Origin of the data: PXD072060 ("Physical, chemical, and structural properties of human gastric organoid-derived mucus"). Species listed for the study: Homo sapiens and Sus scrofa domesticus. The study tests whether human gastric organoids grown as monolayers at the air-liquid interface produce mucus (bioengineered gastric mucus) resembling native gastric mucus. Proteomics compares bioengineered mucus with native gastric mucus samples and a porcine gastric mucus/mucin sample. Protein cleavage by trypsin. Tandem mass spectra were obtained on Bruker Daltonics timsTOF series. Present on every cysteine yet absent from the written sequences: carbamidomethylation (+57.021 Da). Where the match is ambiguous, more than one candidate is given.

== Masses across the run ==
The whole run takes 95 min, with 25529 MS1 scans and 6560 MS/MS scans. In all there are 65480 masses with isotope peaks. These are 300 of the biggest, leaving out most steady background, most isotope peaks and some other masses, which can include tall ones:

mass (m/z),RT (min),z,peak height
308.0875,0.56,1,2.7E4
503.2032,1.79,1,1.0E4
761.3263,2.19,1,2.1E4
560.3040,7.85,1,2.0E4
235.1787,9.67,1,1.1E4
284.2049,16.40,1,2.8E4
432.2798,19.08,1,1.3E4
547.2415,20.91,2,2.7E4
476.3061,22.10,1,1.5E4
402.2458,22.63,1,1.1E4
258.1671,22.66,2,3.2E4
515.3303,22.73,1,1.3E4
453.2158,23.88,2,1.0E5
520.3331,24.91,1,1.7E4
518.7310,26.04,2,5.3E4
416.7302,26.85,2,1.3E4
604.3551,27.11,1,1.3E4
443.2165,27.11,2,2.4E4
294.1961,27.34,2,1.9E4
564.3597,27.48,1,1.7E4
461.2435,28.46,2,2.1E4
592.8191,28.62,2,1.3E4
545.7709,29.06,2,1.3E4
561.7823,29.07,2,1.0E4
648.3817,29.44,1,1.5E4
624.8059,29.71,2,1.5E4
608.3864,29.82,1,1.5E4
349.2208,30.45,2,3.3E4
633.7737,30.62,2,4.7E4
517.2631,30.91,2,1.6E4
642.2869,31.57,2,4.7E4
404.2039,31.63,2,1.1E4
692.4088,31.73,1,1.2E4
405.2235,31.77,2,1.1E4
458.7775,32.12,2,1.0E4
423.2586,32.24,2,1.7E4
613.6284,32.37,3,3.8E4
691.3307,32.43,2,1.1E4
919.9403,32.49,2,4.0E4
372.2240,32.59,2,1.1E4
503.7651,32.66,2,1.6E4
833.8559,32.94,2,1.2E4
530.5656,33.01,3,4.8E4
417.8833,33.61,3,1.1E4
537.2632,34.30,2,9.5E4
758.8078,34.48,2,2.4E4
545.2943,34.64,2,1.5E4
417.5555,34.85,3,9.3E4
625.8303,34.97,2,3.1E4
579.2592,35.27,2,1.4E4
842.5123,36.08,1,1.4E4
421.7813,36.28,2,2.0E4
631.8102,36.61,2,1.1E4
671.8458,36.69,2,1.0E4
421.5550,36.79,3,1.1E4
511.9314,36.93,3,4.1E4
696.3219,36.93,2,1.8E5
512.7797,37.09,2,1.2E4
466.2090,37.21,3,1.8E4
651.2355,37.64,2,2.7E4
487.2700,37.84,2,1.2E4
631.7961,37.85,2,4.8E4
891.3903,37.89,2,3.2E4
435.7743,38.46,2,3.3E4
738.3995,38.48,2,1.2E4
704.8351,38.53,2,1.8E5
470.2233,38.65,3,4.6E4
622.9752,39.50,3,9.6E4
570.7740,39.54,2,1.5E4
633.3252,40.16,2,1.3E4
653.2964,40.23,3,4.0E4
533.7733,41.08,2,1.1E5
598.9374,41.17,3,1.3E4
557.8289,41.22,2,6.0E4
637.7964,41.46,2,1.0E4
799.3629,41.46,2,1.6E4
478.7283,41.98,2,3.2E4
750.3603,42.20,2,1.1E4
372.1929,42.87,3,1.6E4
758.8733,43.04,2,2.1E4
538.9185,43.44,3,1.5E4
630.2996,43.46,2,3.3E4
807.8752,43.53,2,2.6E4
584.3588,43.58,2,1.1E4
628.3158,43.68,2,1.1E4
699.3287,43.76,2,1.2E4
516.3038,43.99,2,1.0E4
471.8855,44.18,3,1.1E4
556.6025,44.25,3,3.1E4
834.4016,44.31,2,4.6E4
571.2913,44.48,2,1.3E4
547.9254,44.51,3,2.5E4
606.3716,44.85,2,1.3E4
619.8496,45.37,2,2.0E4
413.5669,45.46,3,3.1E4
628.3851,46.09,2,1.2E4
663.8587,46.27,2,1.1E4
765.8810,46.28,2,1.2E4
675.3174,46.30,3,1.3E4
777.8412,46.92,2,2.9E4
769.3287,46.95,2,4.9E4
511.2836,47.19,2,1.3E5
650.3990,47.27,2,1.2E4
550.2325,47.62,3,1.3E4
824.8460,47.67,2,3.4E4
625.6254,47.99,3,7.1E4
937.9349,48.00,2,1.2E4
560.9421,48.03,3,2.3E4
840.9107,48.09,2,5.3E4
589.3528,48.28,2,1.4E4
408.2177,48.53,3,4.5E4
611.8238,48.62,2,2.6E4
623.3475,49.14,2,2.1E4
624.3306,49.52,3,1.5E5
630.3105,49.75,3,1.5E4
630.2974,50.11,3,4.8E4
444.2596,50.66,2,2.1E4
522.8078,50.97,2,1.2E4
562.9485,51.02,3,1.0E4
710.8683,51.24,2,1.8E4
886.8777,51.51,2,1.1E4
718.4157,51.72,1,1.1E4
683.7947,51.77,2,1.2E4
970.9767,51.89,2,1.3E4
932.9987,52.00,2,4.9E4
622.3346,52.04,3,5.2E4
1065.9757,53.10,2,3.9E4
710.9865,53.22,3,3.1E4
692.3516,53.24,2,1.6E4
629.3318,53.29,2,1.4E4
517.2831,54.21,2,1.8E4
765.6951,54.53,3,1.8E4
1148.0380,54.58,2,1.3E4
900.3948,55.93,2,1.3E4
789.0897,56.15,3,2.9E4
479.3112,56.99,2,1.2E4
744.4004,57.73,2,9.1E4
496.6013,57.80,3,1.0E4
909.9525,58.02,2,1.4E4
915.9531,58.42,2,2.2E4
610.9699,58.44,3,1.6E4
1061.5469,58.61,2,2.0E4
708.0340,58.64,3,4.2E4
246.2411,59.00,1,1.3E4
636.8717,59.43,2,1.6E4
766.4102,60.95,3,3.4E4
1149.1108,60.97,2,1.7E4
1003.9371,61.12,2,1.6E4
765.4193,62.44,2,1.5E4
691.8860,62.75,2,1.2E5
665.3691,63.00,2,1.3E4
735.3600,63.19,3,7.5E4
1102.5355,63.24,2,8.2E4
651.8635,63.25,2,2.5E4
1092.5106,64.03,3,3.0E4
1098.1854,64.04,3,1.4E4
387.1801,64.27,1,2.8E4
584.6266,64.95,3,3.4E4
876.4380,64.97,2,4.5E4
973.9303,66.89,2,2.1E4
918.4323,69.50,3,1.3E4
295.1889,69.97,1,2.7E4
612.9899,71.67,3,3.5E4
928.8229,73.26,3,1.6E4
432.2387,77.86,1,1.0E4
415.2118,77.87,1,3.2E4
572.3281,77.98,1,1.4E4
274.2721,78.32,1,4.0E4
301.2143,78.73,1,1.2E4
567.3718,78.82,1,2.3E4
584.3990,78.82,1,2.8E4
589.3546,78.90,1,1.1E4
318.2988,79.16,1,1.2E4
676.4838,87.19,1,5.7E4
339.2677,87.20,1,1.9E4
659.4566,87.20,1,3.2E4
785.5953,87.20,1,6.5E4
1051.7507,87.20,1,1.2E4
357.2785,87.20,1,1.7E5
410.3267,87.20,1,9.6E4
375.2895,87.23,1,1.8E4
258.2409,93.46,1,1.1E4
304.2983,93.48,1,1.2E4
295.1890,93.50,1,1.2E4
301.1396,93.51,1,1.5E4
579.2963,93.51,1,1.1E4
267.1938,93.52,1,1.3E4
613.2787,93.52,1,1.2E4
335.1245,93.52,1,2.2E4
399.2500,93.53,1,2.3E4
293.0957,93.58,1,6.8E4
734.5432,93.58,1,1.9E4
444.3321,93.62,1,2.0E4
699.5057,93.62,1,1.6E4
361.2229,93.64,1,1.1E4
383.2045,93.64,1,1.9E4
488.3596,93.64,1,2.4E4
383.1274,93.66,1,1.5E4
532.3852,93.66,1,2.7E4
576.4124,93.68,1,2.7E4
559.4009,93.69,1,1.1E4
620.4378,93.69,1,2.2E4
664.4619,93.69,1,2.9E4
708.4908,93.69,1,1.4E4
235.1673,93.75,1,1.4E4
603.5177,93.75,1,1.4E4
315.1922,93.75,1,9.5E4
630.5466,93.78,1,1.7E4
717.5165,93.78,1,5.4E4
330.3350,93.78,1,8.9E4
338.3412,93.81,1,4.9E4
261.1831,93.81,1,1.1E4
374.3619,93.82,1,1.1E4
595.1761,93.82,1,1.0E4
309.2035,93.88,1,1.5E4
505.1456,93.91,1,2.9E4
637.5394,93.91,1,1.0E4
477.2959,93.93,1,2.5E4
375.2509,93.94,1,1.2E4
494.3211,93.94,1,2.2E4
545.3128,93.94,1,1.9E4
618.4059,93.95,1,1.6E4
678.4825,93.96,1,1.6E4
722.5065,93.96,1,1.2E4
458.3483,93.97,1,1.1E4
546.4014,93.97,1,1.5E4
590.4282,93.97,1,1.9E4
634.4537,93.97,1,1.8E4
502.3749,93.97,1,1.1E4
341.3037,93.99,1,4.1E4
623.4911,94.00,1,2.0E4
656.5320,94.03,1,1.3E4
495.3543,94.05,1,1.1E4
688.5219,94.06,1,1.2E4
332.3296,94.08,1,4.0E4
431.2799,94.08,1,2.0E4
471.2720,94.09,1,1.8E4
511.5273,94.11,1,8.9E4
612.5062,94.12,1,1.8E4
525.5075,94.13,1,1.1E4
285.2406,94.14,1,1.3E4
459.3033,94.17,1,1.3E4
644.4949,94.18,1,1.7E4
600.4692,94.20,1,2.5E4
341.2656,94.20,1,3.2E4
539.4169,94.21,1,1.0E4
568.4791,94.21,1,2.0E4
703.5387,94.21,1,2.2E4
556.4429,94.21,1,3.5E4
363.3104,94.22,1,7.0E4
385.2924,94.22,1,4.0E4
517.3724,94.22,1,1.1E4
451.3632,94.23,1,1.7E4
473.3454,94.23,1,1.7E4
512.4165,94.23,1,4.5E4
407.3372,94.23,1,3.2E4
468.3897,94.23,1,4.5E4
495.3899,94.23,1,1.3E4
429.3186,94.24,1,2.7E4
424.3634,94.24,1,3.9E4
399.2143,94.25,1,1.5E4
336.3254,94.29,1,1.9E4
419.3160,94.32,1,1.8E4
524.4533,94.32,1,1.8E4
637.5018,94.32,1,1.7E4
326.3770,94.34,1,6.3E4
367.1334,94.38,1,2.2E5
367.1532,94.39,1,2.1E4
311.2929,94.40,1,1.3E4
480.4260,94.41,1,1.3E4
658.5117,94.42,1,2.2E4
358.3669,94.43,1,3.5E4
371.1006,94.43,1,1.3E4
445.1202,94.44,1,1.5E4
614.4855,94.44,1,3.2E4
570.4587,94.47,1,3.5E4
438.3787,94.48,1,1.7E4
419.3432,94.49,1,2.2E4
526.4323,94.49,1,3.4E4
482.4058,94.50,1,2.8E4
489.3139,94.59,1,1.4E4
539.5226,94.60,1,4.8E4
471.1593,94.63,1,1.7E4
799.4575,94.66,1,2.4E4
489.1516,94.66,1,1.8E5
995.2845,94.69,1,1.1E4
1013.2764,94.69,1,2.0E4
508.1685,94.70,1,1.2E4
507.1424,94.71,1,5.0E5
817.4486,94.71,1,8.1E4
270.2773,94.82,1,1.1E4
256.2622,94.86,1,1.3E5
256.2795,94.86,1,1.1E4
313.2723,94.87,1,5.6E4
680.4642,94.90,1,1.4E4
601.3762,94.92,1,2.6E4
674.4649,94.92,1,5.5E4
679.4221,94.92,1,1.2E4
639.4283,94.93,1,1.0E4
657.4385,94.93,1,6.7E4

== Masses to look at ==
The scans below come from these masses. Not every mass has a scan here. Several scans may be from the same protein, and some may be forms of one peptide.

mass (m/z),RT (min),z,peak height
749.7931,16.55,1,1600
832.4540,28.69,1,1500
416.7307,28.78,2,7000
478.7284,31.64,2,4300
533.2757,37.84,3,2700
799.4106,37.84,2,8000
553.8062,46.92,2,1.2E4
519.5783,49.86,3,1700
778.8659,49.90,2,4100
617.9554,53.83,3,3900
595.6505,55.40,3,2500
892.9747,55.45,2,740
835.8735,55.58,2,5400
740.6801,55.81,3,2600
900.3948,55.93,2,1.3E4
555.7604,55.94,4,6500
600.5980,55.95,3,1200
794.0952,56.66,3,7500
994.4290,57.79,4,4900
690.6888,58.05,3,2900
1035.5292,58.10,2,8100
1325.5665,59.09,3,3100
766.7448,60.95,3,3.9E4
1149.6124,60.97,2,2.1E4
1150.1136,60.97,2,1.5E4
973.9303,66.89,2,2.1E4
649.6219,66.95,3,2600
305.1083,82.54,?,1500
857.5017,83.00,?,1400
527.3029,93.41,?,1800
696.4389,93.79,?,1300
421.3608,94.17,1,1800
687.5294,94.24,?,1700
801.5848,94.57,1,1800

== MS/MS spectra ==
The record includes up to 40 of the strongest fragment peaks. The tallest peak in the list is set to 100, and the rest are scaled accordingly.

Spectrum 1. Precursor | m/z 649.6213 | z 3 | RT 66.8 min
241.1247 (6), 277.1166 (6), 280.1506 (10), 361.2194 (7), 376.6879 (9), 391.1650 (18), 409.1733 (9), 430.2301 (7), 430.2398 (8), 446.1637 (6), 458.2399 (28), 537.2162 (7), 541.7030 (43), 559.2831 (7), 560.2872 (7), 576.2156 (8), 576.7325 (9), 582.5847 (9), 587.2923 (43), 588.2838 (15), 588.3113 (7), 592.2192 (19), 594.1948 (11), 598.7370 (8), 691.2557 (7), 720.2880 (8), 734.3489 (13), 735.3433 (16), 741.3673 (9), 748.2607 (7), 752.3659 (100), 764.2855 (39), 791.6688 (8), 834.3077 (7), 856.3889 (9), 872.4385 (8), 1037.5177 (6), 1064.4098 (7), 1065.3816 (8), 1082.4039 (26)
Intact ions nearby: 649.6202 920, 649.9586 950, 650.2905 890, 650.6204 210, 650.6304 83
Suggested sequence: TCGLCGDFNGIPVFNEF [fairly confident]
Labelled peaks:
277.12: y2-H2O
391.17: y3-H2O
409.17: y3
458.24: int PVFN
592.22: b5
734.35: y6-H2O
735.34: y6-NH3
752.37: y6
1064.41: b10-H2O
1065.38: b10-NH3
1082.40: b10

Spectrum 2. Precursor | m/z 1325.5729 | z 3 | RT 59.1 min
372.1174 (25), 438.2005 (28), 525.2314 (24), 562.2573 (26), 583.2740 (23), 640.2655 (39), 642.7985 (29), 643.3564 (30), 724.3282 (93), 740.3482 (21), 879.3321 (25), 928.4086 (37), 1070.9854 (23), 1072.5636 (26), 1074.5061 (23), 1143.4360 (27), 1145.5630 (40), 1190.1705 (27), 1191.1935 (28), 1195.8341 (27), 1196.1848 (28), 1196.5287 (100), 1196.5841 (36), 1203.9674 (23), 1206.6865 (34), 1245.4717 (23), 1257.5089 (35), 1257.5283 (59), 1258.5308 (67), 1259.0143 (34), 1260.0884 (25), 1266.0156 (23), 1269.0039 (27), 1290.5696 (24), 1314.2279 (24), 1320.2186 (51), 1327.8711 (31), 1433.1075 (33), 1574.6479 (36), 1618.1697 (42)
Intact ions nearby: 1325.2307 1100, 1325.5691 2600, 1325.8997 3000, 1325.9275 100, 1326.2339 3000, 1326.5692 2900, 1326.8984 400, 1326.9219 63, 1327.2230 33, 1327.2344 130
Suggested sequence: CEVPGGPQSDTFAISCETQICSTYCPVGFEYQER as its M+2 isotope [doubtful]; alternatively CEVPGGPESDTFAISCETQICSTYCPVGFEYQER as its M+1 isotope [doubtful]
Different peptides fit this precursor.
Labelled peaks, taking the likeliest candidate:
642.80: y10²⁺
724.33: y5
928.41: y7
1257.53: y20²⁺
1574.65: y26²⁺

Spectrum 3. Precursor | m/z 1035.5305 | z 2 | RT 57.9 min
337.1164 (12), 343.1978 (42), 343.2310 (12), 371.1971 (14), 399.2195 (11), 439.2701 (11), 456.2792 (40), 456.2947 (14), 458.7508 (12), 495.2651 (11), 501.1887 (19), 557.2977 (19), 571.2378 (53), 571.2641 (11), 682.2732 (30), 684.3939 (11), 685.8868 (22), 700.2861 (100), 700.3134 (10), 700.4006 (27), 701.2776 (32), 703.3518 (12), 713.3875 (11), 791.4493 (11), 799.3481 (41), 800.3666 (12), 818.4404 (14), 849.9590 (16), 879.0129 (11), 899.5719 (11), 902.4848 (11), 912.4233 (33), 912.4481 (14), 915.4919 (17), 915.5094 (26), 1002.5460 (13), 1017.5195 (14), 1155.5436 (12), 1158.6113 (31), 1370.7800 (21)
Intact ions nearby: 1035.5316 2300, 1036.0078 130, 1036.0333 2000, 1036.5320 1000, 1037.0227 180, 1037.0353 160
Suggested sequence: TIQLPFSQSGVLVEQSSSY [fairly confident]
Labelled peaks:
343.20: b3
456.28: b4
571.24: y5
682.27: y6-H2O
700.29: y6
700.40: b6
799.35: y7
912.42: y8
915.49: b8
1155.54: y11
1158.61: b11
1370.78: b13

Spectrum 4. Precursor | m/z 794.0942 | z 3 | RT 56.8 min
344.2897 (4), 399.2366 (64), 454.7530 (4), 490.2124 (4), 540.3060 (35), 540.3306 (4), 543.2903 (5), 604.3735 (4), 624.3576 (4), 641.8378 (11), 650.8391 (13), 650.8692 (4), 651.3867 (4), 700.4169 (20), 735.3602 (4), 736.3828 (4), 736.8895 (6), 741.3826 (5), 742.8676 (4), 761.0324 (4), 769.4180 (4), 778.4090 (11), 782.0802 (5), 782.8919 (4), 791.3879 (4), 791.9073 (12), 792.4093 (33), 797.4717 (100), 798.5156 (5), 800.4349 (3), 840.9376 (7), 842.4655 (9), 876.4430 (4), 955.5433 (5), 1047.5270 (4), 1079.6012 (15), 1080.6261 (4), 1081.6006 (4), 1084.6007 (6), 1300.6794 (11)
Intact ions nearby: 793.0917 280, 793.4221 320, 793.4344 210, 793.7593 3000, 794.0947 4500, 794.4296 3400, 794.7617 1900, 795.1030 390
Suggested sequence: LSEGKVEVIETDPGQPPPFAIR as its M+1 isotope [fairly confident]
Labelled peaks:
399.24: y7²⁺
454.75: y8-NH3²⁺
540.31: y10²⁺
641.84: b12-H2O²⁺
650.84: b12²⁺
700.42: y6
769.42: y14²⁺
782.89: b15-H2O²⁺
791.91: b15²⁺
792.41: b15²⁺ iso1
797.47: y7
842.47: b8
955.54: b9
1079.60: y10
1084.60: b10
1300.68: b12

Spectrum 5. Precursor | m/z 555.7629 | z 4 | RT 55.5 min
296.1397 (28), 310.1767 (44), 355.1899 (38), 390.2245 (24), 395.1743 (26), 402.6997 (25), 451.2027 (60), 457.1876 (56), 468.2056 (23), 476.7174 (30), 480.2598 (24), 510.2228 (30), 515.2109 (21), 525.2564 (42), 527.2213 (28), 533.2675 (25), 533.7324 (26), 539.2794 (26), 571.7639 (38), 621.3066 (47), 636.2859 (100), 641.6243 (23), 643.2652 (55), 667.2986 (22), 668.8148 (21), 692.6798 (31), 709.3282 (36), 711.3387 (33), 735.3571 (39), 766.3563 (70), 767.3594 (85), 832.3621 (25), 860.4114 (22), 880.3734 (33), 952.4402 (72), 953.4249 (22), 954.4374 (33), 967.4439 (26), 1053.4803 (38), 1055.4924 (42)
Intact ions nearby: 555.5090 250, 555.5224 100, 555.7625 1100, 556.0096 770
Suggested sequence: ALNAAHGGQVCSTWGDFHYK as its M+1 isotope [fairly confident]
Labelled peaks:
310.18: y2
468.21: y7-NH3²⁺
476.72: y7²⁺
709.33: y5
766.36: y6
767.36: y6 iso1
952.44: y7
1053.48: y8

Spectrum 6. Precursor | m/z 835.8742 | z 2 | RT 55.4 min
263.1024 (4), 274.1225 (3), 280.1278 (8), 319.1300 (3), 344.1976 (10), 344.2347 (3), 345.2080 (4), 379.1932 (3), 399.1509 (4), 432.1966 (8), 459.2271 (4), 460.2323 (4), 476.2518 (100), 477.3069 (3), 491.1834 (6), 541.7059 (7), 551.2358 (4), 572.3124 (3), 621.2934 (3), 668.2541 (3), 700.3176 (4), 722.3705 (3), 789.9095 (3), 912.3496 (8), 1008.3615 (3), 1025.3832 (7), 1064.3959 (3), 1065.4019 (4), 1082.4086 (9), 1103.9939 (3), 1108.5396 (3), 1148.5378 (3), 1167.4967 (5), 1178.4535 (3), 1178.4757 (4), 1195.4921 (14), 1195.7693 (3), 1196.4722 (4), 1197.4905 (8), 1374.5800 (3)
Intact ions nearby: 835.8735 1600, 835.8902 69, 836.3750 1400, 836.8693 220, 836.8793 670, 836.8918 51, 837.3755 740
Suggested sequence: TCGLCGDFNGIPVFN [fairly confident]
Labelled peaks:
263.10: y2-NH3
274.12: int LC
280.13: y2
344.20: int PVF
379.19: y3
432.20: b4
459.23: y4-NH3
476.25: y4
572.31: y5-NH3
1008.36: b9-NH3
1025.38: b9
1064.40: b10-H2O
1065.40: b10-H2O iso1
1082.41: b10
1167.50: a11
1178.45: b11-NH3
1195.49: b11
1374.58: b13-NH3

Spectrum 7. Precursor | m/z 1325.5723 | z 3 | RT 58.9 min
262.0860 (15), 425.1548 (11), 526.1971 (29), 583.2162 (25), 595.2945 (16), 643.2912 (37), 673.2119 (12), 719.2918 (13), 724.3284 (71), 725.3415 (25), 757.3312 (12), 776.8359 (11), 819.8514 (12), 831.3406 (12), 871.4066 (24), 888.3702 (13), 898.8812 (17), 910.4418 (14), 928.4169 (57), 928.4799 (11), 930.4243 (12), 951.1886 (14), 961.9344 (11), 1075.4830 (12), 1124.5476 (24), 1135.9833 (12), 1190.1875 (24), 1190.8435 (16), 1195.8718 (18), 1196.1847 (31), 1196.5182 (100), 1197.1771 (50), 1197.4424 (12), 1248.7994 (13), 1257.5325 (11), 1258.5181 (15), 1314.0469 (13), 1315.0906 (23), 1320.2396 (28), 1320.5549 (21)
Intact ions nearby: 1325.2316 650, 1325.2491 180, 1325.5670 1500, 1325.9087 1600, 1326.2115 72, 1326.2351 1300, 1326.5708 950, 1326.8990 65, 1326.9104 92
Suggested sequence: CEVPGGPQSDTFAISCETQICSTYCPVGFEYQER as its M+2 isotope [doubtful]; alternatively CEVPGGPESDTFAISCETQICSTYCPVGFEYQER as its M+1 isotope [doubtful]
Different peptides fit this precursor.
Labelled peaks, taking the likeliest candidate:
262.09: a2
425.15: int TYC
595.29: y4
724.33: y5
871.41: y6
928.42: y7
1124.55: y9
1257.53: y20²⁺
1258.52: b12-NH3
1314.05: y21²⁺

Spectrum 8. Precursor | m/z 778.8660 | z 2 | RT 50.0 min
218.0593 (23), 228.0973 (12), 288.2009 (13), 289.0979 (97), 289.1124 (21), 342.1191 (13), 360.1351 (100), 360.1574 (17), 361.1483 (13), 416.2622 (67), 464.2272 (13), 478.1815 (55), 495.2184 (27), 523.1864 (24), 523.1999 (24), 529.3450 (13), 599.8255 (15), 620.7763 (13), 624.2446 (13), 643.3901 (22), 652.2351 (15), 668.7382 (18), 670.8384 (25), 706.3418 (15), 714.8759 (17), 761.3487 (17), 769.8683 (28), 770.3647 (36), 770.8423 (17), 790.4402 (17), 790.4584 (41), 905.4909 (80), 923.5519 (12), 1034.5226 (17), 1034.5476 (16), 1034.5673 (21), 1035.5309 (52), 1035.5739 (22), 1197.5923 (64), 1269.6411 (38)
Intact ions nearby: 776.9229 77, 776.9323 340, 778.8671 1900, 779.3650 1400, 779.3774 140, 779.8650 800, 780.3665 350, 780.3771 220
Suggested sequence: CGAAYEDFNIQLR [confident]
Labelled peaks:
218.06: b2
288.20: y2
289.10: b3
342.12: b4-H2O
360.14: b4
416.26: y3
523.20: b5
529.35: y4
624.24: a6
643.39: y5
652.24: b6
769.87: p-H2O²⁺
770.36: p-H2O²⁺ iso1
790.46: y6
905.49: y7
1034.52: y8
1197.59: y9

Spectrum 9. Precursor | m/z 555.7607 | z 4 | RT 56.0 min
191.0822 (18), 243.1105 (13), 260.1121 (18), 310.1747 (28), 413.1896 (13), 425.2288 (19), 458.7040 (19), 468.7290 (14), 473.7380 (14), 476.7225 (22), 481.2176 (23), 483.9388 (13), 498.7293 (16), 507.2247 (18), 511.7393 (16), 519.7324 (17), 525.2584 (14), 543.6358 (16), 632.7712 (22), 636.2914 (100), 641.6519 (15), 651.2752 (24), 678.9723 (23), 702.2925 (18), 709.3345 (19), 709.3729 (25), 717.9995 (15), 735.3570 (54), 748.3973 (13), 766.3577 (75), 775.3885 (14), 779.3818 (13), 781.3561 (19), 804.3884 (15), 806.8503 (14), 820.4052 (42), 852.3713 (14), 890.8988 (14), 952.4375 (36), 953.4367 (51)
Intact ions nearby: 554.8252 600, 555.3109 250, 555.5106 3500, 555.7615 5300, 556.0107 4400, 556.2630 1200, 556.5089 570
Suggested sequence: ALNAAHGGQVCSTWGDFHYK as its M+1 isotope [fairly confident]
Labelled peaks:
243.11: int GGQ
310.17: y2
476.72: y7²⁺
678.97: y18³⁺
709.33: y5
766.36: y6
820.41: b9
952.44: y7
953.44: y7 iso1

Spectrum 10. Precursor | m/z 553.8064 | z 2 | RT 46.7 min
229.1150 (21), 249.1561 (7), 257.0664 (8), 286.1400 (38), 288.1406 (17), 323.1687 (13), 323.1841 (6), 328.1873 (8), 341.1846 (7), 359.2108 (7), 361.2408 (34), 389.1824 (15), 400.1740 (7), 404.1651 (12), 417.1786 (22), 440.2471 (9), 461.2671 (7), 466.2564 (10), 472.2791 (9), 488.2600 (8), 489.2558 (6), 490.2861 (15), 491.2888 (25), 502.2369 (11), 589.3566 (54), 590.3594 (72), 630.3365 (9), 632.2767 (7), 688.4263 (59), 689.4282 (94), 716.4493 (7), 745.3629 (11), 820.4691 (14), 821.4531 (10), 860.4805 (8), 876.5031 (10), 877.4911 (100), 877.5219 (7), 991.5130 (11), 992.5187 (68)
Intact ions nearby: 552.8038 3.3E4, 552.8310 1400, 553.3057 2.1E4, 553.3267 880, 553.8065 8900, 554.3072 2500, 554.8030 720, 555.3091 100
Suggested sequence: LDGMVVELTK as its M+2 isotope [confident]
Labelled peaks:
229.12: b2
286.14: b3
328.19: int VVE
361.24: y3
389.18: a4
417.18: b4
472.28: y4-H2O
490.29: y4
589.36: y5
590.36: y5 iso1
688.43: y6
689.43: y6 iso1
876.50: y8
991.51: y9
992.52: y9 iso1

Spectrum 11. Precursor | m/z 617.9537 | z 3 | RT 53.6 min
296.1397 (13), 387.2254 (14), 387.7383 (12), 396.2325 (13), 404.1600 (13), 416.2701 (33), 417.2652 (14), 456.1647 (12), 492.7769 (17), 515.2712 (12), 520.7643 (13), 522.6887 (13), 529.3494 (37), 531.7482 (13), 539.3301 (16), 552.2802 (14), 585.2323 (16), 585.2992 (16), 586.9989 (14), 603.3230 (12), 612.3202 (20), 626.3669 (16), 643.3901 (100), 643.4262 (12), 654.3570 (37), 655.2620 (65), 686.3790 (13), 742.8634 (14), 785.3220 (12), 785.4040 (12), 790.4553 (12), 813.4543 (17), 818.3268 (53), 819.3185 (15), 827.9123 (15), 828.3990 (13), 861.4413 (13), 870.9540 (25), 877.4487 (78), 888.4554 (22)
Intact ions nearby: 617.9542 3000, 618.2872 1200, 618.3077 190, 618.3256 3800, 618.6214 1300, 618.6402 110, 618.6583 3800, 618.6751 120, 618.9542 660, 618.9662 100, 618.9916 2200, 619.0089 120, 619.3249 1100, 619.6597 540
Compared with scan 8, this peptide measures about 295.12 Da heavier. Shared peaks include scan 8's y4, y5 and y6. Shifted by that mass: that scan's b4 to 655.26 (b7 here), b5 to 818.33 (b8 here).
Suggested sequence: SAHCGAAYEDFNIQLR [fairly confident]
Labelled peaks:
296.14: b3
387.23: y6-NH3²⁺
456.16: b4
522.69: b10-H2O²⁺
529.35: y4
626.37: y5-NH3
643.39: y5
655.26: b7
790.46: y6
818.33: b8
888.46: y7-NH3

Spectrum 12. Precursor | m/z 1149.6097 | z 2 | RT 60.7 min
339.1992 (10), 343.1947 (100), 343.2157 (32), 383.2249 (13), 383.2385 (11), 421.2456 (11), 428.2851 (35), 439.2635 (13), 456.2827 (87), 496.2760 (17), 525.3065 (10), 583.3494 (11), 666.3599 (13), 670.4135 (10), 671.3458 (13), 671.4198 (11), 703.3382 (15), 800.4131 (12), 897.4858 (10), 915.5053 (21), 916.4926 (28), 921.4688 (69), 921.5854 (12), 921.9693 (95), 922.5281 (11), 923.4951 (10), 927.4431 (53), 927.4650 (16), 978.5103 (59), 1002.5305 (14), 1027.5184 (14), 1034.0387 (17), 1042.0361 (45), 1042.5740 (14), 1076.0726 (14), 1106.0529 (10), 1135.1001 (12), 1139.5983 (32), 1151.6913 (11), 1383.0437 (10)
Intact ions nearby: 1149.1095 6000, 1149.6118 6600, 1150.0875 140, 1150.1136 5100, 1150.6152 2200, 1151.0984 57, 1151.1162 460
Suggested sequence: TIQLPFSQSGVLVEQSSSYVK as its M+1 isotope [fairly confident]
Labelled peaks:
343.19: b3
428.29: a4
439.26: b4-NH3
456.28: b4
496.28: y4
897.49: b8-H2O
915.51: b8
921.47: y17²⁺
921.97: y17²⁺ iso1
927.44: y8
1002.53: b9
1042.04: y19²⁺
1139.60: y10

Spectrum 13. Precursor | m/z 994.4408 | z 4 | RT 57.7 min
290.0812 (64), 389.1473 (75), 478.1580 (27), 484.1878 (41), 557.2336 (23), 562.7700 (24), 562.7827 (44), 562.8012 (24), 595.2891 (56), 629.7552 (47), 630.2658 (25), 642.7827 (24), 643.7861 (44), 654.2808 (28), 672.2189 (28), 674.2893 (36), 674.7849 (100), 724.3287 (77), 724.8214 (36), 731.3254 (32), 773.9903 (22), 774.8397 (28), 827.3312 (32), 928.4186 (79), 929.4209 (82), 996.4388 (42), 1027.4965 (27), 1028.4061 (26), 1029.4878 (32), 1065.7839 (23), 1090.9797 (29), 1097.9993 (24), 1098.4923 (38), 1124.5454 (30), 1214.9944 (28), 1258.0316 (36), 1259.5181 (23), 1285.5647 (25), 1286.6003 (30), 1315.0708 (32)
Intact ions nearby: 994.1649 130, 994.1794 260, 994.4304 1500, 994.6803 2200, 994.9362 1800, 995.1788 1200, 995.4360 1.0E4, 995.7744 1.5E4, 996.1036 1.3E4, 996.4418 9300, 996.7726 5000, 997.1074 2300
Suggested sequence: CEVPGGPQSDTFAISCETQICSTYCPVGFEYQER as its M+2 isotope [leaning]; alternatively CEVPGGPQ[Deamidated]SDTFAISCETQICSTYCPVGFEYQER as its M+1 isotope [doubtful]
The extra dalton could be deamidation or an isotope peak.
Labelled peaks, taking the likeliest candidate:
290.08: b2
389.15: b3
478.16: int SCET
562.77: y9²⁺
595.29: y4
642.78: y10²⁺
724.33: y5
774.84: y12²⁺
928.42: y7
929.42: y7 iso1
1027.50: y8
1124.55: y9

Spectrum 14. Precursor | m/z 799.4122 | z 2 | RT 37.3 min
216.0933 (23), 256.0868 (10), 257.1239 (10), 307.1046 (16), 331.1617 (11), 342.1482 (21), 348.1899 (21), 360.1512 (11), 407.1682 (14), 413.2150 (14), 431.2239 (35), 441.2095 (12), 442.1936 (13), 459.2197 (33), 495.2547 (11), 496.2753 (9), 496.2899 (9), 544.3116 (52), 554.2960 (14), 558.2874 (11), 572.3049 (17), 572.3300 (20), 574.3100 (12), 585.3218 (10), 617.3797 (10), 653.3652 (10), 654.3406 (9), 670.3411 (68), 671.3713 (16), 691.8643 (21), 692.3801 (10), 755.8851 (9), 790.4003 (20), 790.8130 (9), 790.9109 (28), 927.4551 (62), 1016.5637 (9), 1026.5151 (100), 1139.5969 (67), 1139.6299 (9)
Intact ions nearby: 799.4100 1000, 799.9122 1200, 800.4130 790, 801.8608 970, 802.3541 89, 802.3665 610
Suggested sequence: SQSGVLVEQSSSYVK [confident]
Labelled peaks:
360.15: b4
431.22: a5
441.21: b5-H2O
442.19: b5-NH3
459.22: b5
496.28: y4
544.31: a6
554.30: b6-H2O
572.30: b6
653.37: b7-H2O
654.34: b7-NH3
670.34: y6
671.37: b7
691.86: y13²⁺
755.89: y14²⁺
790.40: p-H2O²⁺
927.46: y8
1026.52: y9
1139.60: y10

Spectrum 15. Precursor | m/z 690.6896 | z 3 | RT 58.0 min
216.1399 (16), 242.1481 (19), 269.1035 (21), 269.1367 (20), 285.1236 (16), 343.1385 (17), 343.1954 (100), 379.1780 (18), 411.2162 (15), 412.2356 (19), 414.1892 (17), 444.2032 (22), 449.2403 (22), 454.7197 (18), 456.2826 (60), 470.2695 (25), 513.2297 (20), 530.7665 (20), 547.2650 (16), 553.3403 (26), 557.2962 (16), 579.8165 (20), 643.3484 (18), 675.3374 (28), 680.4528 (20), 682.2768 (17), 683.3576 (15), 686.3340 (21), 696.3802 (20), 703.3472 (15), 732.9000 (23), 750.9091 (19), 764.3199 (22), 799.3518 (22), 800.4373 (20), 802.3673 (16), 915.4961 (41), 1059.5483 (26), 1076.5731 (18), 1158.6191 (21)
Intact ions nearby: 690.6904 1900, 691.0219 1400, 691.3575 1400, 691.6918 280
Same neutral mass as scan 3, in a different charge state and at about the same time. Shared peaks include that scan's b3, b4, b8, b11 and y7.
Suggested sequence: TIQLPFSQSGVLVEQSSSY [fairly confident]
Labelled peaks:
343.20: b3
456.28: b4
553.34: b5
682.28: y6-H2O
799.35: y7
915.50: b8
1059.55: b10
1158.62: b11

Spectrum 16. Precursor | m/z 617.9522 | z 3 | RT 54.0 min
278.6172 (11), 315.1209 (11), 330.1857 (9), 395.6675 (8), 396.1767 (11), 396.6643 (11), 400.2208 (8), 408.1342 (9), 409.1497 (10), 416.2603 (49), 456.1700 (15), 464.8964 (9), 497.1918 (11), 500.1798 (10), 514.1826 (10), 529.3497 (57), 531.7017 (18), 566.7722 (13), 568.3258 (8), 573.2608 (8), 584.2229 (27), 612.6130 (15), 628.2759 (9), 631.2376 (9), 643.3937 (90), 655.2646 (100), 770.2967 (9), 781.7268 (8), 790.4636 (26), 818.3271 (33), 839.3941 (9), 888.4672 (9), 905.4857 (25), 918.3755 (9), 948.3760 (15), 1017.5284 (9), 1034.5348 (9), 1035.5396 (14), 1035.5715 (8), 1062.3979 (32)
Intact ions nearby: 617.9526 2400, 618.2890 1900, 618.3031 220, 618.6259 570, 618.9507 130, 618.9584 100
Same precursor as scan 11 and at about the same time. Recurring here: scan 11's b4, b7, b8, y4, y5 and y6.
Suggested sequence: SAHCGAAYEDFNIQLR [confident]
Labelled peaks:
416.26: y3
456.17: b4
529.35: y4
531.70: b10²⁺
584.22: b6
643.39: y5
655.26: b7
790.46: y6
818.33: b8
888.47: y7-NH3
905.49: y7
1034.53: y8
1062.40: b10

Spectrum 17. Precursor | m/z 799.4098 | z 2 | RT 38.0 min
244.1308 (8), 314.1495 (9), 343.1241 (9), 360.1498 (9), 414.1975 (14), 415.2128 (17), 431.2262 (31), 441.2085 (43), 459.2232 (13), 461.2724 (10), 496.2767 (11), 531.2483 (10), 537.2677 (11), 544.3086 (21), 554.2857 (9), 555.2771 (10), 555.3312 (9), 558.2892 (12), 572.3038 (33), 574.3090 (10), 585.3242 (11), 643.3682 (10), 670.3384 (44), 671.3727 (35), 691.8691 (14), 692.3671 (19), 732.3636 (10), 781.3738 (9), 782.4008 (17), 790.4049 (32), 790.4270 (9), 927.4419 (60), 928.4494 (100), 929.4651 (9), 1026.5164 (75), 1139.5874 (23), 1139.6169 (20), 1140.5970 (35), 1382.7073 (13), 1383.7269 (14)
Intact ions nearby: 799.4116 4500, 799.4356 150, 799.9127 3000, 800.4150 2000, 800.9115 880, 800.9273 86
The same precursor as scan 14. The peaks in common include scan 14's b6, b7, y4, y6, y8, y9, y10 and y13²⁺.
Suggested sequence: SQSGVLVEQSSSYVK [confident]
Labelled peaks:
244.13: int SGV
343.12: b4-NH3
360.15: b4
431.23: a5
441.21: b5-H2O
459.22: b5
496.28: y4
544.31: a6
554.29: b6-H2O
555.28: b6-NH3
572.30: b6
670.34: y6
671.37: b7
691.87: y13²⁺
692.37: y13²⁺ iso1
781.37: y7-NH3
782.40: b8-H2O
790.40: p-H2O²⁺
927.44: y8
1026.52: y9
1139.59: y10
1382.71: y13

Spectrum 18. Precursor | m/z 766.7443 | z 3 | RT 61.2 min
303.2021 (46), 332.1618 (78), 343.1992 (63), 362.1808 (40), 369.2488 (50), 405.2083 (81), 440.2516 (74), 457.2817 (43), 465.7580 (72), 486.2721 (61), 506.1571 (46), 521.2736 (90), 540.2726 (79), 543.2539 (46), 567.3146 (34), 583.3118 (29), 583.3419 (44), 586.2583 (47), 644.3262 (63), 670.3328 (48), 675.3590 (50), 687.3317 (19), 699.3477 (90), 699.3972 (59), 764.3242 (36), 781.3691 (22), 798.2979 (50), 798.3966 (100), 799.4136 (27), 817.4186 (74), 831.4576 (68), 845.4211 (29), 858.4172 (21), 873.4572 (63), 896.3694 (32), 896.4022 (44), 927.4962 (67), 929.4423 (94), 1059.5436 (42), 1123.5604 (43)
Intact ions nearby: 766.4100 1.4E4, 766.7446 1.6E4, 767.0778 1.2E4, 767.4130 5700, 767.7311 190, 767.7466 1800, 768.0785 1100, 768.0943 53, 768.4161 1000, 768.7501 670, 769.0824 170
Suggested sequence: TIQLPFSQSGVLVEQSSSYVK as its M+1 isotope [fairly confident]
Labelled peaks:
343.20: b3
583.31: y5
670.33: y6
781.37: y7-NH3
798.40: y7
799.41: y15²⁺
1059.54: b10

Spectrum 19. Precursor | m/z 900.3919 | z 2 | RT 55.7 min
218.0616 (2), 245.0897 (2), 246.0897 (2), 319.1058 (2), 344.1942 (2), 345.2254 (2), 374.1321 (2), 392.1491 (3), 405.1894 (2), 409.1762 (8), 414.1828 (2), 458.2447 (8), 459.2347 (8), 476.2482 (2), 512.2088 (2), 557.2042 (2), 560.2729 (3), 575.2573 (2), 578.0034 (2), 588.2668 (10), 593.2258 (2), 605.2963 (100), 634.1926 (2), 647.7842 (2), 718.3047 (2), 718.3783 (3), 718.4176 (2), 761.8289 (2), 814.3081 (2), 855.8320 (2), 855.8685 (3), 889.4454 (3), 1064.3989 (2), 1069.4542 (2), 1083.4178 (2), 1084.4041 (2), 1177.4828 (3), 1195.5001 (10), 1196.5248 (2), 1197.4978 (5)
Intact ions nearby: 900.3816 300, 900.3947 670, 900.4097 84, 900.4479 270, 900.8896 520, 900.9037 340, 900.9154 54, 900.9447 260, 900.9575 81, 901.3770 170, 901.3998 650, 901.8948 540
Suggested sequence: TCGLCGDFNGIPVFNE [fairly confident]
Labelled peaks:
218.06: int CG
319.11: b3
392.15: y3-NH3
409.18: y3
414.18: b4-H2O
458.24: int PVFN
588.27: y5-NH3
605.30: y5
718.38: y6
889.45: y8
1064.40: b10-H2O
1177.48: b11-H2O
1195.50: b11

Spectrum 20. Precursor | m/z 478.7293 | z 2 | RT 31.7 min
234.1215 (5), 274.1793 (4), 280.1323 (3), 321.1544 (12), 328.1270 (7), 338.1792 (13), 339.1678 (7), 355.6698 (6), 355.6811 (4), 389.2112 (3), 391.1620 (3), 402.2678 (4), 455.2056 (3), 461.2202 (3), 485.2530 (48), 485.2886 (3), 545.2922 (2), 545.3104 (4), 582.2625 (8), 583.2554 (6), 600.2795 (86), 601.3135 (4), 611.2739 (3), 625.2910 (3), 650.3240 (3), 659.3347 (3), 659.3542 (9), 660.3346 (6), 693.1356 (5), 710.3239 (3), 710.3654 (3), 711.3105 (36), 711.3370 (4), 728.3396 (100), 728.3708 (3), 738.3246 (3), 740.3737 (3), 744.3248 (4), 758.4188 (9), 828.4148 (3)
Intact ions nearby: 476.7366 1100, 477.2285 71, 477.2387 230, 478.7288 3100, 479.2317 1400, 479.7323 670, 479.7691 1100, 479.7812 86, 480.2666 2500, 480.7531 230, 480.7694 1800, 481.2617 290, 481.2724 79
Suggested sequence: EVQDFYR [fairly confident]
Labelled peaks:
321.15: y2-NH3
338.18: y2
339.17: b3-H2O
355.67: y5-H2O²⁺
391.16: int QDF
485.25: y3
582.26: y4-H2O
583.26: y4-NH3
600.28: y4
710.32: y5-H2O
711.31: y5-NH3
728.34: y5

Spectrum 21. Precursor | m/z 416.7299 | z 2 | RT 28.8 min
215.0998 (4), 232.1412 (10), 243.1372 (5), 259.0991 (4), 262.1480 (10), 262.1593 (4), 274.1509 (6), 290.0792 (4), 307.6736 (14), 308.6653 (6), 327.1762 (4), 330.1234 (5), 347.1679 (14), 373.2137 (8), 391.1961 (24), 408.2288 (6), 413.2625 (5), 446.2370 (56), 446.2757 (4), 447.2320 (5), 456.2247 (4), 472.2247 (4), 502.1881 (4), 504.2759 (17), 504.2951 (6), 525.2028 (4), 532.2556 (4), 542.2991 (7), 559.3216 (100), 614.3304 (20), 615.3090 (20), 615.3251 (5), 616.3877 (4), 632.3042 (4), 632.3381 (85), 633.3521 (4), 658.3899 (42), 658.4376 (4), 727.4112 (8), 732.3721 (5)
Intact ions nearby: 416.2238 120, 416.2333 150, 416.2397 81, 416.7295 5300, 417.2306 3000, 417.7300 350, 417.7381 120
Suggested sequence: SSVLVN[Deamidated]GR [confident]
Labelled peaks:
232.14: y2
347.17: y3
373.21: y7²⁺
446.24: y4
542.30: y5-NH3
559.32: y5
658.39: y6
727.41: y7-H2O

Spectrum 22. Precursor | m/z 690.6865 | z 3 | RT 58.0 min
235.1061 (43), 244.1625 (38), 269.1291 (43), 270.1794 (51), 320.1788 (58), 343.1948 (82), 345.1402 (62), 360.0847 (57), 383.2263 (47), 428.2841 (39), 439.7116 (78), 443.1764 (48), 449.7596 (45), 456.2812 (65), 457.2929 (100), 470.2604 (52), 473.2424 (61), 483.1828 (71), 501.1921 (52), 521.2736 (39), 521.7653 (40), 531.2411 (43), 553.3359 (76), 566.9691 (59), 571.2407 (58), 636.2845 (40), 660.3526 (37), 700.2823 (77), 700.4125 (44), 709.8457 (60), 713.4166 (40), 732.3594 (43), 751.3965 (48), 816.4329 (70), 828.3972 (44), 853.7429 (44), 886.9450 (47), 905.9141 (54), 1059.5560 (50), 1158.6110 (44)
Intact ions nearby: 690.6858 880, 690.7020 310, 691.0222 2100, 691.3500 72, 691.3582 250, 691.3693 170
Same neutral mass as scan 3, at another charge and at about the same time. Shared peaks include scan 3's b3, b4, b6, b11, y5 and y6.
Suggested sequence: TIQLPFSQSGVLVEQSSSY [confident]
Labelled peaks:
270.18: int GVL
343.19: b3
345.14: int EQS
443.18: y4
456.28: b4
470.26: int LVEQ
553.34: b5
571.24: y5
700.28: y6
700.41: b6
1059.56: b10
1158.61: b11

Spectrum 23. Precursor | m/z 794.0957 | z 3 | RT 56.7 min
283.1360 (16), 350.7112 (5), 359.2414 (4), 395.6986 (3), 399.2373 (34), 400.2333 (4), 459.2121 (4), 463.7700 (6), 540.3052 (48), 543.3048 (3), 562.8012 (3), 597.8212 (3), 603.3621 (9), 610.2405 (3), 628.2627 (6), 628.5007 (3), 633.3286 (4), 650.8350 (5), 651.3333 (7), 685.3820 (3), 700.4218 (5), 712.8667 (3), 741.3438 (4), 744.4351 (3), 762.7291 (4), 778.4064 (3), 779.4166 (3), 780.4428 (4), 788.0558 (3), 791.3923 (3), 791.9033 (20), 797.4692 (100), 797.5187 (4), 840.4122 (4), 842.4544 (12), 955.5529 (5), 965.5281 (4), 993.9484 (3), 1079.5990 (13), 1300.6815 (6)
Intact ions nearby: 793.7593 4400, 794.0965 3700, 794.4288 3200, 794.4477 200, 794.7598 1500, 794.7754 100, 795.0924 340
Suggested sequence: LSEGKVEVIETDPGQPPPFAIR as its M+1 isotope [fairly confident]
Labelled peaks:
350.71: y6²⁺
359.24: y3
399.24: y7²⁺
459.21: int IETD
540.31: y10²⁺
597.82: y11²⁺
603.36: y5
650.84: b12²⁺
651.33: b12²⁺ iso1
700.42: y6
712.87: y13²⁺
780.44: y7-NH3
791.90: b15²⁺
797.47: y7
842.45: b8
955.55: b9
965.53: y9-NH3
1079.60: y10
1300.68: b12

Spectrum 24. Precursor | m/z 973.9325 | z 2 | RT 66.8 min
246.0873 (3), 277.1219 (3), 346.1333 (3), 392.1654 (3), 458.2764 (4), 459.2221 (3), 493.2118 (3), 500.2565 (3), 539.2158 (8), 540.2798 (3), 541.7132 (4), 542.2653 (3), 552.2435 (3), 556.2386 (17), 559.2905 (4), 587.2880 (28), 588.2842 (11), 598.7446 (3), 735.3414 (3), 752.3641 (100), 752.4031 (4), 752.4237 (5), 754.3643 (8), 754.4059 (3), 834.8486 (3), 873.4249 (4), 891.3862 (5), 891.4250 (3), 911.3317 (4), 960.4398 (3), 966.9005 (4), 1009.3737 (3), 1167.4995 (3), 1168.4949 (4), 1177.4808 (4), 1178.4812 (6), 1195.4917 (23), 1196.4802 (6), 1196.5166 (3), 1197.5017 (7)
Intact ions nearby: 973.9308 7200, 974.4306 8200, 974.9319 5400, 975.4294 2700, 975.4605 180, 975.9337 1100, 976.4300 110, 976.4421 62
Against scan 6, the neutral mass is about 276.12 Da heavier. The peaks in common include that scan's b11. Shifted by that mass: scan 6's y2 to 556.24 (y4 here), y4 to 752.36 (y6 here).
Suggested sequence: TCGLCGDFNGIPVFNEF [tentative]
Labelled peaks:
277.12: y2-H2O
539.22: y4-NH3
556.24: y4
735.34: y6-NH3
752.36: y6
911.33: b8
1167.50: a11
1177.48: b11-H2O
1178.48: b11-NH3
1195.49: b11

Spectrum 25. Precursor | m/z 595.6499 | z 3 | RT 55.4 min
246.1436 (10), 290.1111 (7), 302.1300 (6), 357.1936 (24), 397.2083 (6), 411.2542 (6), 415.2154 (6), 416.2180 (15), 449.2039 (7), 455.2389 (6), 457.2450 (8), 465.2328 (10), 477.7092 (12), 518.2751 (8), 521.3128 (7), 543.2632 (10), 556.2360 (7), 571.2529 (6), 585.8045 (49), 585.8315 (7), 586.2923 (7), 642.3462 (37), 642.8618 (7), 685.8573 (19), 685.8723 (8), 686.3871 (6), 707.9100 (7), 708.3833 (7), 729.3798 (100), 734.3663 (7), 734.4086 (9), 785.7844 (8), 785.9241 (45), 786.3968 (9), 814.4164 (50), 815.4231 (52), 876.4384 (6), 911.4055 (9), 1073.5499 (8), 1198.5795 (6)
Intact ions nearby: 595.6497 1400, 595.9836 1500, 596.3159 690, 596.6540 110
Suggested sequence: DVLSSLPMKPCPEAIK [fairly confident]
Labelled peaks:
357.19: int PMK
397.21: b4-H2O
415.22: b4
585.80: y10²⁺
642.35: y11²⁺
685.86: y12²⁺
729.38: y13²⁺
785.92: y14²⁺
814.42: y7
815.42: y7 iso1
1073.55: y9

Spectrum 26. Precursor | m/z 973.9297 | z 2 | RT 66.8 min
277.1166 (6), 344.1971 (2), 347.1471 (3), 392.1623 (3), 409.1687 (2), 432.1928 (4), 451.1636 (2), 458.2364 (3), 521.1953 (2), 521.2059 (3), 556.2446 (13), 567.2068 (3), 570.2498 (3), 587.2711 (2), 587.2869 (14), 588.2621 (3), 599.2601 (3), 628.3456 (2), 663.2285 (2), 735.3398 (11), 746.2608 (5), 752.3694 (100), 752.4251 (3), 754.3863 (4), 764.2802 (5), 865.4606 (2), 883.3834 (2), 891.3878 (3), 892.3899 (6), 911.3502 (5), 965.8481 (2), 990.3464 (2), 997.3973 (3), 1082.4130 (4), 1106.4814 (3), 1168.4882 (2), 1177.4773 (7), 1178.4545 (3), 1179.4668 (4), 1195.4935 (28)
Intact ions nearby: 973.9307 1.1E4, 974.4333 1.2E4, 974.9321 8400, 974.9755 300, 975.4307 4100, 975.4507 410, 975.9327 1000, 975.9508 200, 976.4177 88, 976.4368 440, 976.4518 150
The same neutral mass as scan 1, in a different charge state and at about the same time. The peaks in common include that scan's b10, y3 and y6.
Suggested sequence: TCGLCGDFNGIPVFNEF [fairly confident]
Labelled peaks:
277.12: y2-H2O
344.20: int PVF
409.17: y3
432.19: b4
556.24: y4
587.29: int PVFNE
735.34: y6-NH3
746.26: b7-H2O
752.37: y6
764.28: b7
865.46: y7
911.35: b8
1082.41: b10
1177.48: b11-H2O
1178.45: b11-NH3
1195.49: b11

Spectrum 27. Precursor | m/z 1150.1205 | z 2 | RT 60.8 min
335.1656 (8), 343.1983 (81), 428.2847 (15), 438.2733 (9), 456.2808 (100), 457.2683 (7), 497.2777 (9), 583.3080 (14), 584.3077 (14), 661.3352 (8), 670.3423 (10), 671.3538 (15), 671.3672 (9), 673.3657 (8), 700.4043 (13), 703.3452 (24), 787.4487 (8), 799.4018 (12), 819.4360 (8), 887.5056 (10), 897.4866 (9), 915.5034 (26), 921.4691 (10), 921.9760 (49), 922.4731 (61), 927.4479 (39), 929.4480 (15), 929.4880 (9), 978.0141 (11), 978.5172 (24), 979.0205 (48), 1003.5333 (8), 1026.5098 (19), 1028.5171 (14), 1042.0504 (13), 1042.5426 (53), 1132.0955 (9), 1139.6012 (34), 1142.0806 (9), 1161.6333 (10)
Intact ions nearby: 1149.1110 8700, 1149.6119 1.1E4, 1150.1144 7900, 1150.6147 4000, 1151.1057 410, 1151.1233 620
Suggested sequence: TIQLPFSQSGVLVEQSSSYVK as its M+2 isotope [confident]
Labelled peaks:
343.20: b3
428.28: a4
438.27: b4-H2O
456.28: b4
583.31: y5
584.31: y5 iso1
670.34: y6
700.40: b6
787.45: b7
799.40: y15²⁺
887.51: a8
897.49: b8-H2O
915.50: b8
921.47: y17²⁺
921.98: y17²⁺ iso1
922.47: y17²⁺ iso2
927.45: y8
978.01: y18²⁺
978.52: y18²⁺ iso1
979.02: y18²⁺ iso2
1026.51: y9
1042.05: y19²⁺
1139.60: y10

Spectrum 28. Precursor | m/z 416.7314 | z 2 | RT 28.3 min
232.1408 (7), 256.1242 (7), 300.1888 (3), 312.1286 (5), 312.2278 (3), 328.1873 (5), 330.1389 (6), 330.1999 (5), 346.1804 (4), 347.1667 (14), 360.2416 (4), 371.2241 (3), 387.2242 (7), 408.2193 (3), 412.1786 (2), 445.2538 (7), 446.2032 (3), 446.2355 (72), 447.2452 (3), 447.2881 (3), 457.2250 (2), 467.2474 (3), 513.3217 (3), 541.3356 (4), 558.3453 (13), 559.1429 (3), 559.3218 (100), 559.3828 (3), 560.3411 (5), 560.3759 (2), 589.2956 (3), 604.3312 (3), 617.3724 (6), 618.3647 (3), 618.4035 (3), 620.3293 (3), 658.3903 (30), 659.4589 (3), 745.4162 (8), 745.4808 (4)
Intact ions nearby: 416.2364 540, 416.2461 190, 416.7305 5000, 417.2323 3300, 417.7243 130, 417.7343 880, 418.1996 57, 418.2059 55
Same precursor as scan 21 and at about the same time. Recurring here: scan 21's y2, y3, y4, y5 and y6.
Suggested sequence: SSVLVN[Deamidated]GR [confident]
Labelled peaks:
232.14: y2
312.23: int VLV
328.19: int LVN[Deamidated]
330.14: y3-NH3
347.17: y3
387.22: b4
408.22: p-NH3²⁺
446.24: y4
559.32: y5
658.39: y6
745.42: y7

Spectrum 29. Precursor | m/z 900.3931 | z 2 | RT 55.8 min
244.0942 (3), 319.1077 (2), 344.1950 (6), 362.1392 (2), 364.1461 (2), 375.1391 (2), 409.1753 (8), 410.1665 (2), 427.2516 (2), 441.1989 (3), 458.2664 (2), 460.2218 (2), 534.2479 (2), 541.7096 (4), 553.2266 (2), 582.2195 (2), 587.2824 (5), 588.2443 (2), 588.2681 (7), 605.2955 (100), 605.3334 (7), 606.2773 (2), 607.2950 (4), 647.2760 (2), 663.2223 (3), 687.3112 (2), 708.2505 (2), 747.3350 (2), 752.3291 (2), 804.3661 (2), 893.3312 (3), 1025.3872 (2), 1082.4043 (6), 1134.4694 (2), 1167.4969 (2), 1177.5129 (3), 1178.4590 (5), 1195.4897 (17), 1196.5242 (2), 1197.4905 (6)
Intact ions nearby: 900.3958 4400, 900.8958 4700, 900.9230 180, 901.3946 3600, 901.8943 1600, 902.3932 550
Same precursor as scan 19 and at about the same time. Recurring here: scan 19's b3, b11, y3 and y5.
Suggested sequence: TCGLCGDFNGIPVFNE [fairly confident]
Labelled peaks:
244.09: y2-H2O
319.11: b3
344.20: int PVF
409.18: y3
587.28: y5-H2O
588.27: y5-NH3
605.30: y5
893.33: b8-H2O
1025.39: b9
1082.40: b10
1167.50: a11
1178.46: b11-NH3
1195.49: b11

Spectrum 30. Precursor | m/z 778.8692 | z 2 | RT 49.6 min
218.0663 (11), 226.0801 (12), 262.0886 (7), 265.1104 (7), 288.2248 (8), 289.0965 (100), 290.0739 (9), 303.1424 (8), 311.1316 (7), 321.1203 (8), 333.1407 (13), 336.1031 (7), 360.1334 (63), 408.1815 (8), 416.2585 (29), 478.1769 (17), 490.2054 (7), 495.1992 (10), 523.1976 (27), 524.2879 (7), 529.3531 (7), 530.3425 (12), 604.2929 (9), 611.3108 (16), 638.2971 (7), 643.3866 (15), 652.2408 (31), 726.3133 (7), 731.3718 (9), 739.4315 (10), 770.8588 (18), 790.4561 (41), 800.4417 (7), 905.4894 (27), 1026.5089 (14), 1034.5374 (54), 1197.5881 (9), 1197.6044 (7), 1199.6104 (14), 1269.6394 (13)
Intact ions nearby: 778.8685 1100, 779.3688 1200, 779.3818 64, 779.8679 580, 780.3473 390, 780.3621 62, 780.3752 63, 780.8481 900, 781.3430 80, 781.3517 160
The same precursor as scan 8 and at about the same time. Shared peaks include scan 8's b6, y3, y4, y5, y6, y7, y8 and y9.
Suggested sequence: CGAAYEDFNIQLR [confident]
Labelled peaks:
289.10: b3
360.13: b4
416.26: y3
495.20: a5
523.20: b5
529.35: y4
643.39: y5
652.24: b6
790.46: y6
905.49: y7
1034.54: y8
1197.59: y9

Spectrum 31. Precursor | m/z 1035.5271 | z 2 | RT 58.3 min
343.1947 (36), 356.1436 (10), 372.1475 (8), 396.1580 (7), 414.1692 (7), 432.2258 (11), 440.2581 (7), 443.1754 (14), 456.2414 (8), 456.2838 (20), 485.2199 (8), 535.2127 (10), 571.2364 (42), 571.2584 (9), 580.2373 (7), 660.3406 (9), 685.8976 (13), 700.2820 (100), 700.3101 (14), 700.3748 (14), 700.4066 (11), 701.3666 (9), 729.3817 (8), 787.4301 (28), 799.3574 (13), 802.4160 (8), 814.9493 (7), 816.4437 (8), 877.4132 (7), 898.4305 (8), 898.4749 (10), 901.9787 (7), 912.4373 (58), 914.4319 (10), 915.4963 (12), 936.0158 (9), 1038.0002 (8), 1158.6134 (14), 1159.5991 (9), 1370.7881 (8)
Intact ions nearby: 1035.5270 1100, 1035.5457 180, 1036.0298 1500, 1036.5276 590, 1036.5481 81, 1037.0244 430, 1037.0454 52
Same neutral mass as scan 22, at another charge and at about the same time. Recurring here: scan 22's b3, b4, b6, b11, y4, y5 and y6.
Suggested sequence: TIQLPFSQSGVLVEQSSSY [confident]
Labelled peaks:
343.19: b3
356.14: y3
443.18: y4
456.28: b4
571.24: y5
700.28: y6
700.41: b6
787.43: b7
799.36: y7
898.47: b8-NH3
912.44: y8
915.50: b8
1158.61: b11
1370.79: b13

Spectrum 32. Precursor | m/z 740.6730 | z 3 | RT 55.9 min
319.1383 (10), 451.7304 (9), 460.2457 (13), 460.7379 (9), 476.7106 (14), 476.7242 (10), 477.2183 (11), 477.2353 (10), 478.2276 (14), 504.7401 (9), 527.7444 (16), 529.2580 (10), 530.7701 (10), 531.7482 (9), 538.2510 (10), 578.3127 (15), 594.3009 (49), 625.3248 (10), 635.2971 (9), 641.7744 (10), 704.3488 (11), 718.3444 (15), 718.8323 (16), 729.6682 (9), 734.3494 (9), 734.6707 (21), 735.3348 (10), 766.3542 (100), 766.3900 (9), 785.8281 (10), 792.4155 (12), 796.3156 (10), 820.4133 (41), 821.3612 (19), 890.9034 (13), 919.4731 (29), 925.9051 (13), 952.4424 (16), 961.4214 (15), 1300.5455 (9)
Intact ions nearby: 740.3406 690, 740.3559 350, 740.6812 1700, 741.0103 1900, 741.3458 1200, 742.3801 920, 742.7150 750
Suggested sequence: ALNAAHGGQVCSTWGDFHYK as its M+1 isotope [fairly confident]
Labelled peaks:
451.73: b10-NH3²⁺
460.25: b10²⁺
476.72: y7²⁺
531.75: b11-NH3²⁺
578.31: b6
594.30: y4
641.77: y10-H2O²⁺
718.34: b14-H2O²⁺
718.83: b14-NH3²⁺
734.35: p-H2O³⁺
734.67: p-NH3³⁺
766.35: y6
792.42: a9
820.41: b9
821.36: y14²⁺
919.47: b10
952.44: y7
1300.55: y10

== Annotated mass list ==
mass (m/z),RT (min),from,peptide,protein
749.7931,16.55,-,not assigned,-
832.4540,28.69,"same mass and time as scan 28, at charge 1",SSVLVN[Deamidated]GR,Mucin-5AC (A0A4X1UH20)
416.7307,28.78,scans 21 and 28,SSVLVN[Deamidated]GR,Mucin-5AC (A0A4X1UH20)
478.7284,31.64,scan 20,EVQDFYR,CD9
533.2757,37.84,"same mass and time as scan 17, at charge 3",SQSGVLVEQSSSYVK,Mucin-5AC (A0A4X1UH20)
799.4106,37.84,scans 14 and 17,SQSGVLVEQSSSYVK,Mucin-5AC (A0A4X1UH20)
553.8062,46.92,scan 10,LDGMVVELTK as its M+2 isotope,Mucin-5AC (A0A4X1UH20)
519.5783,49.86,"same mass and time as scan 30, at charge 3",CGAAYEDFNIQLR,Mucin-5AC (A0A4X1UH20)
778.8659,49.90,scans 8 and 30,CGAAYEDFNIQLR,Mucin-5AC (A0A4X1UH20)
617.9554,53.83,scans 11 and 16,SAHCGAAYEDFNIQLR,Mucin-5AC (A0A4X1UH20)
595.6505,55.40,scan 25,DVLSSLPMKPCPEAIK,CD9
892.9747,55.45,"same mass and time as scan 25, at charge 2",DVLSSLPMKPCPEAIK,CD9
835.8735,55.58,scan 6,TCGLCGDFNGIPVFN,Mucin-5AC (A0A4X1UH20)
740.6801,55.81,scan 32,ALNAAHGGQVCSTWGDFHYK as its M+1 isotope,Mucin-5AC (A0A4X1UH20)
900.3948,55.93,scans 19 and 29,TCGLCGDFNGIPVFNE,Mucin-5AC (A0A4X1UH20)
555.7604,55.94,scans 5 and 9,ALNAAHGGQVCSTWGDFHYK as its M+1 isotope,Mucin-5AC (A0A4X1UH20)
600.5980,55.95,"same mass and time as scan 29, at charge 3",TCGLCGDFNGIPVFNE,Mucin-5AC (A0A4X1UH20)
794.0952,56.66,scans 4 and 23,LSEGKVEVIETDPGQPPPFAIR as its M+1 isotope,a variant or close relative of Mucin-5AC (A0A4X1UH20)
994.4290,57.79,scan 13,CEVPGGPQSDTFAISCETQICSTYCPVGFEYQER as its M+2 isotope (uncertain),a variant or close relative of Mucin-5AC (A0A4X1UH20)
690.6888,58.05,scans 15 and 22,TIQLPFSQSGVLVEQSSSY,Mucin-5AC (A0A4X1UH20)
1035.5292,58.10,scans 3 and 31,TIQLPFSQSGVLVEQSSSY,Mucin-5AC (A0A4X1UH20)
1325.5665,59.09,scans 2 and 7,CEVPGGPQSDTFAISCETQICSTYCPVGFEYQER as its M+2 isotope (only a guess),"a variant or close relative of Mucin-5AC (A0A4X1UH20), if the peptide is right"
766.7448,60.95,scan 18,TIQLPFSQSGVLVEQSSSYVK as its M+1 isotope,Mucin-5AC (A0A4X1UH20)
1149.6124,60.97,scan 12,TIQLPFSQSGVLVEQSSSYVK as its M+1 isotope,Mucin-5AC (A0A4X1UH20)
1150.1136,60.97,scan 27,TIQLPFSQSGVLVEQSSSYVK as its M+2 isotope,Mucin-5AC (A0A4X1UH20)
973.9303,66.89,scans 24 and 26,TCGLCGDFNGIPVFNEF,Mucin-5AC (A0A4X1UH20)
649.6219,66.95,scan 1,TCGLCGDFNGIPVFNEF,Mucin-5AC (A0A4X1UH20)
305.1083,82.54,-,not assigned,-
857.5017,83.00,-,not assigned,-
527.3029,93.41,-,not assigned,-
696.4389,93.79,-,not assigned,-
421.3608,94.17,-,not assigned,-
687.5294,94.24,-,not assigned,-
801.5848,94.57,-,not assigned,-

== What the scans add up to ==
- Scans 1, 3, 4, 5, 6, 8, 9, 10, 11, 12, 13, 14, 15, 16, 17, 18, 19, 21, 22, 23, 26, 27, 28, 29, 30, 31 and 32: 13 peptides of Mucin-5AC (A0A4X1UH20, Sus scrofa) or of its close relatives. Scans 2, 7 and 24 may belong here too.
- Scans 20 and 25: 2 peptides of CD9 antigen (CD9, Q8WMQ3, Sus scrofa). These scans cover residues 118-124 and 169-184 of its 226 residues.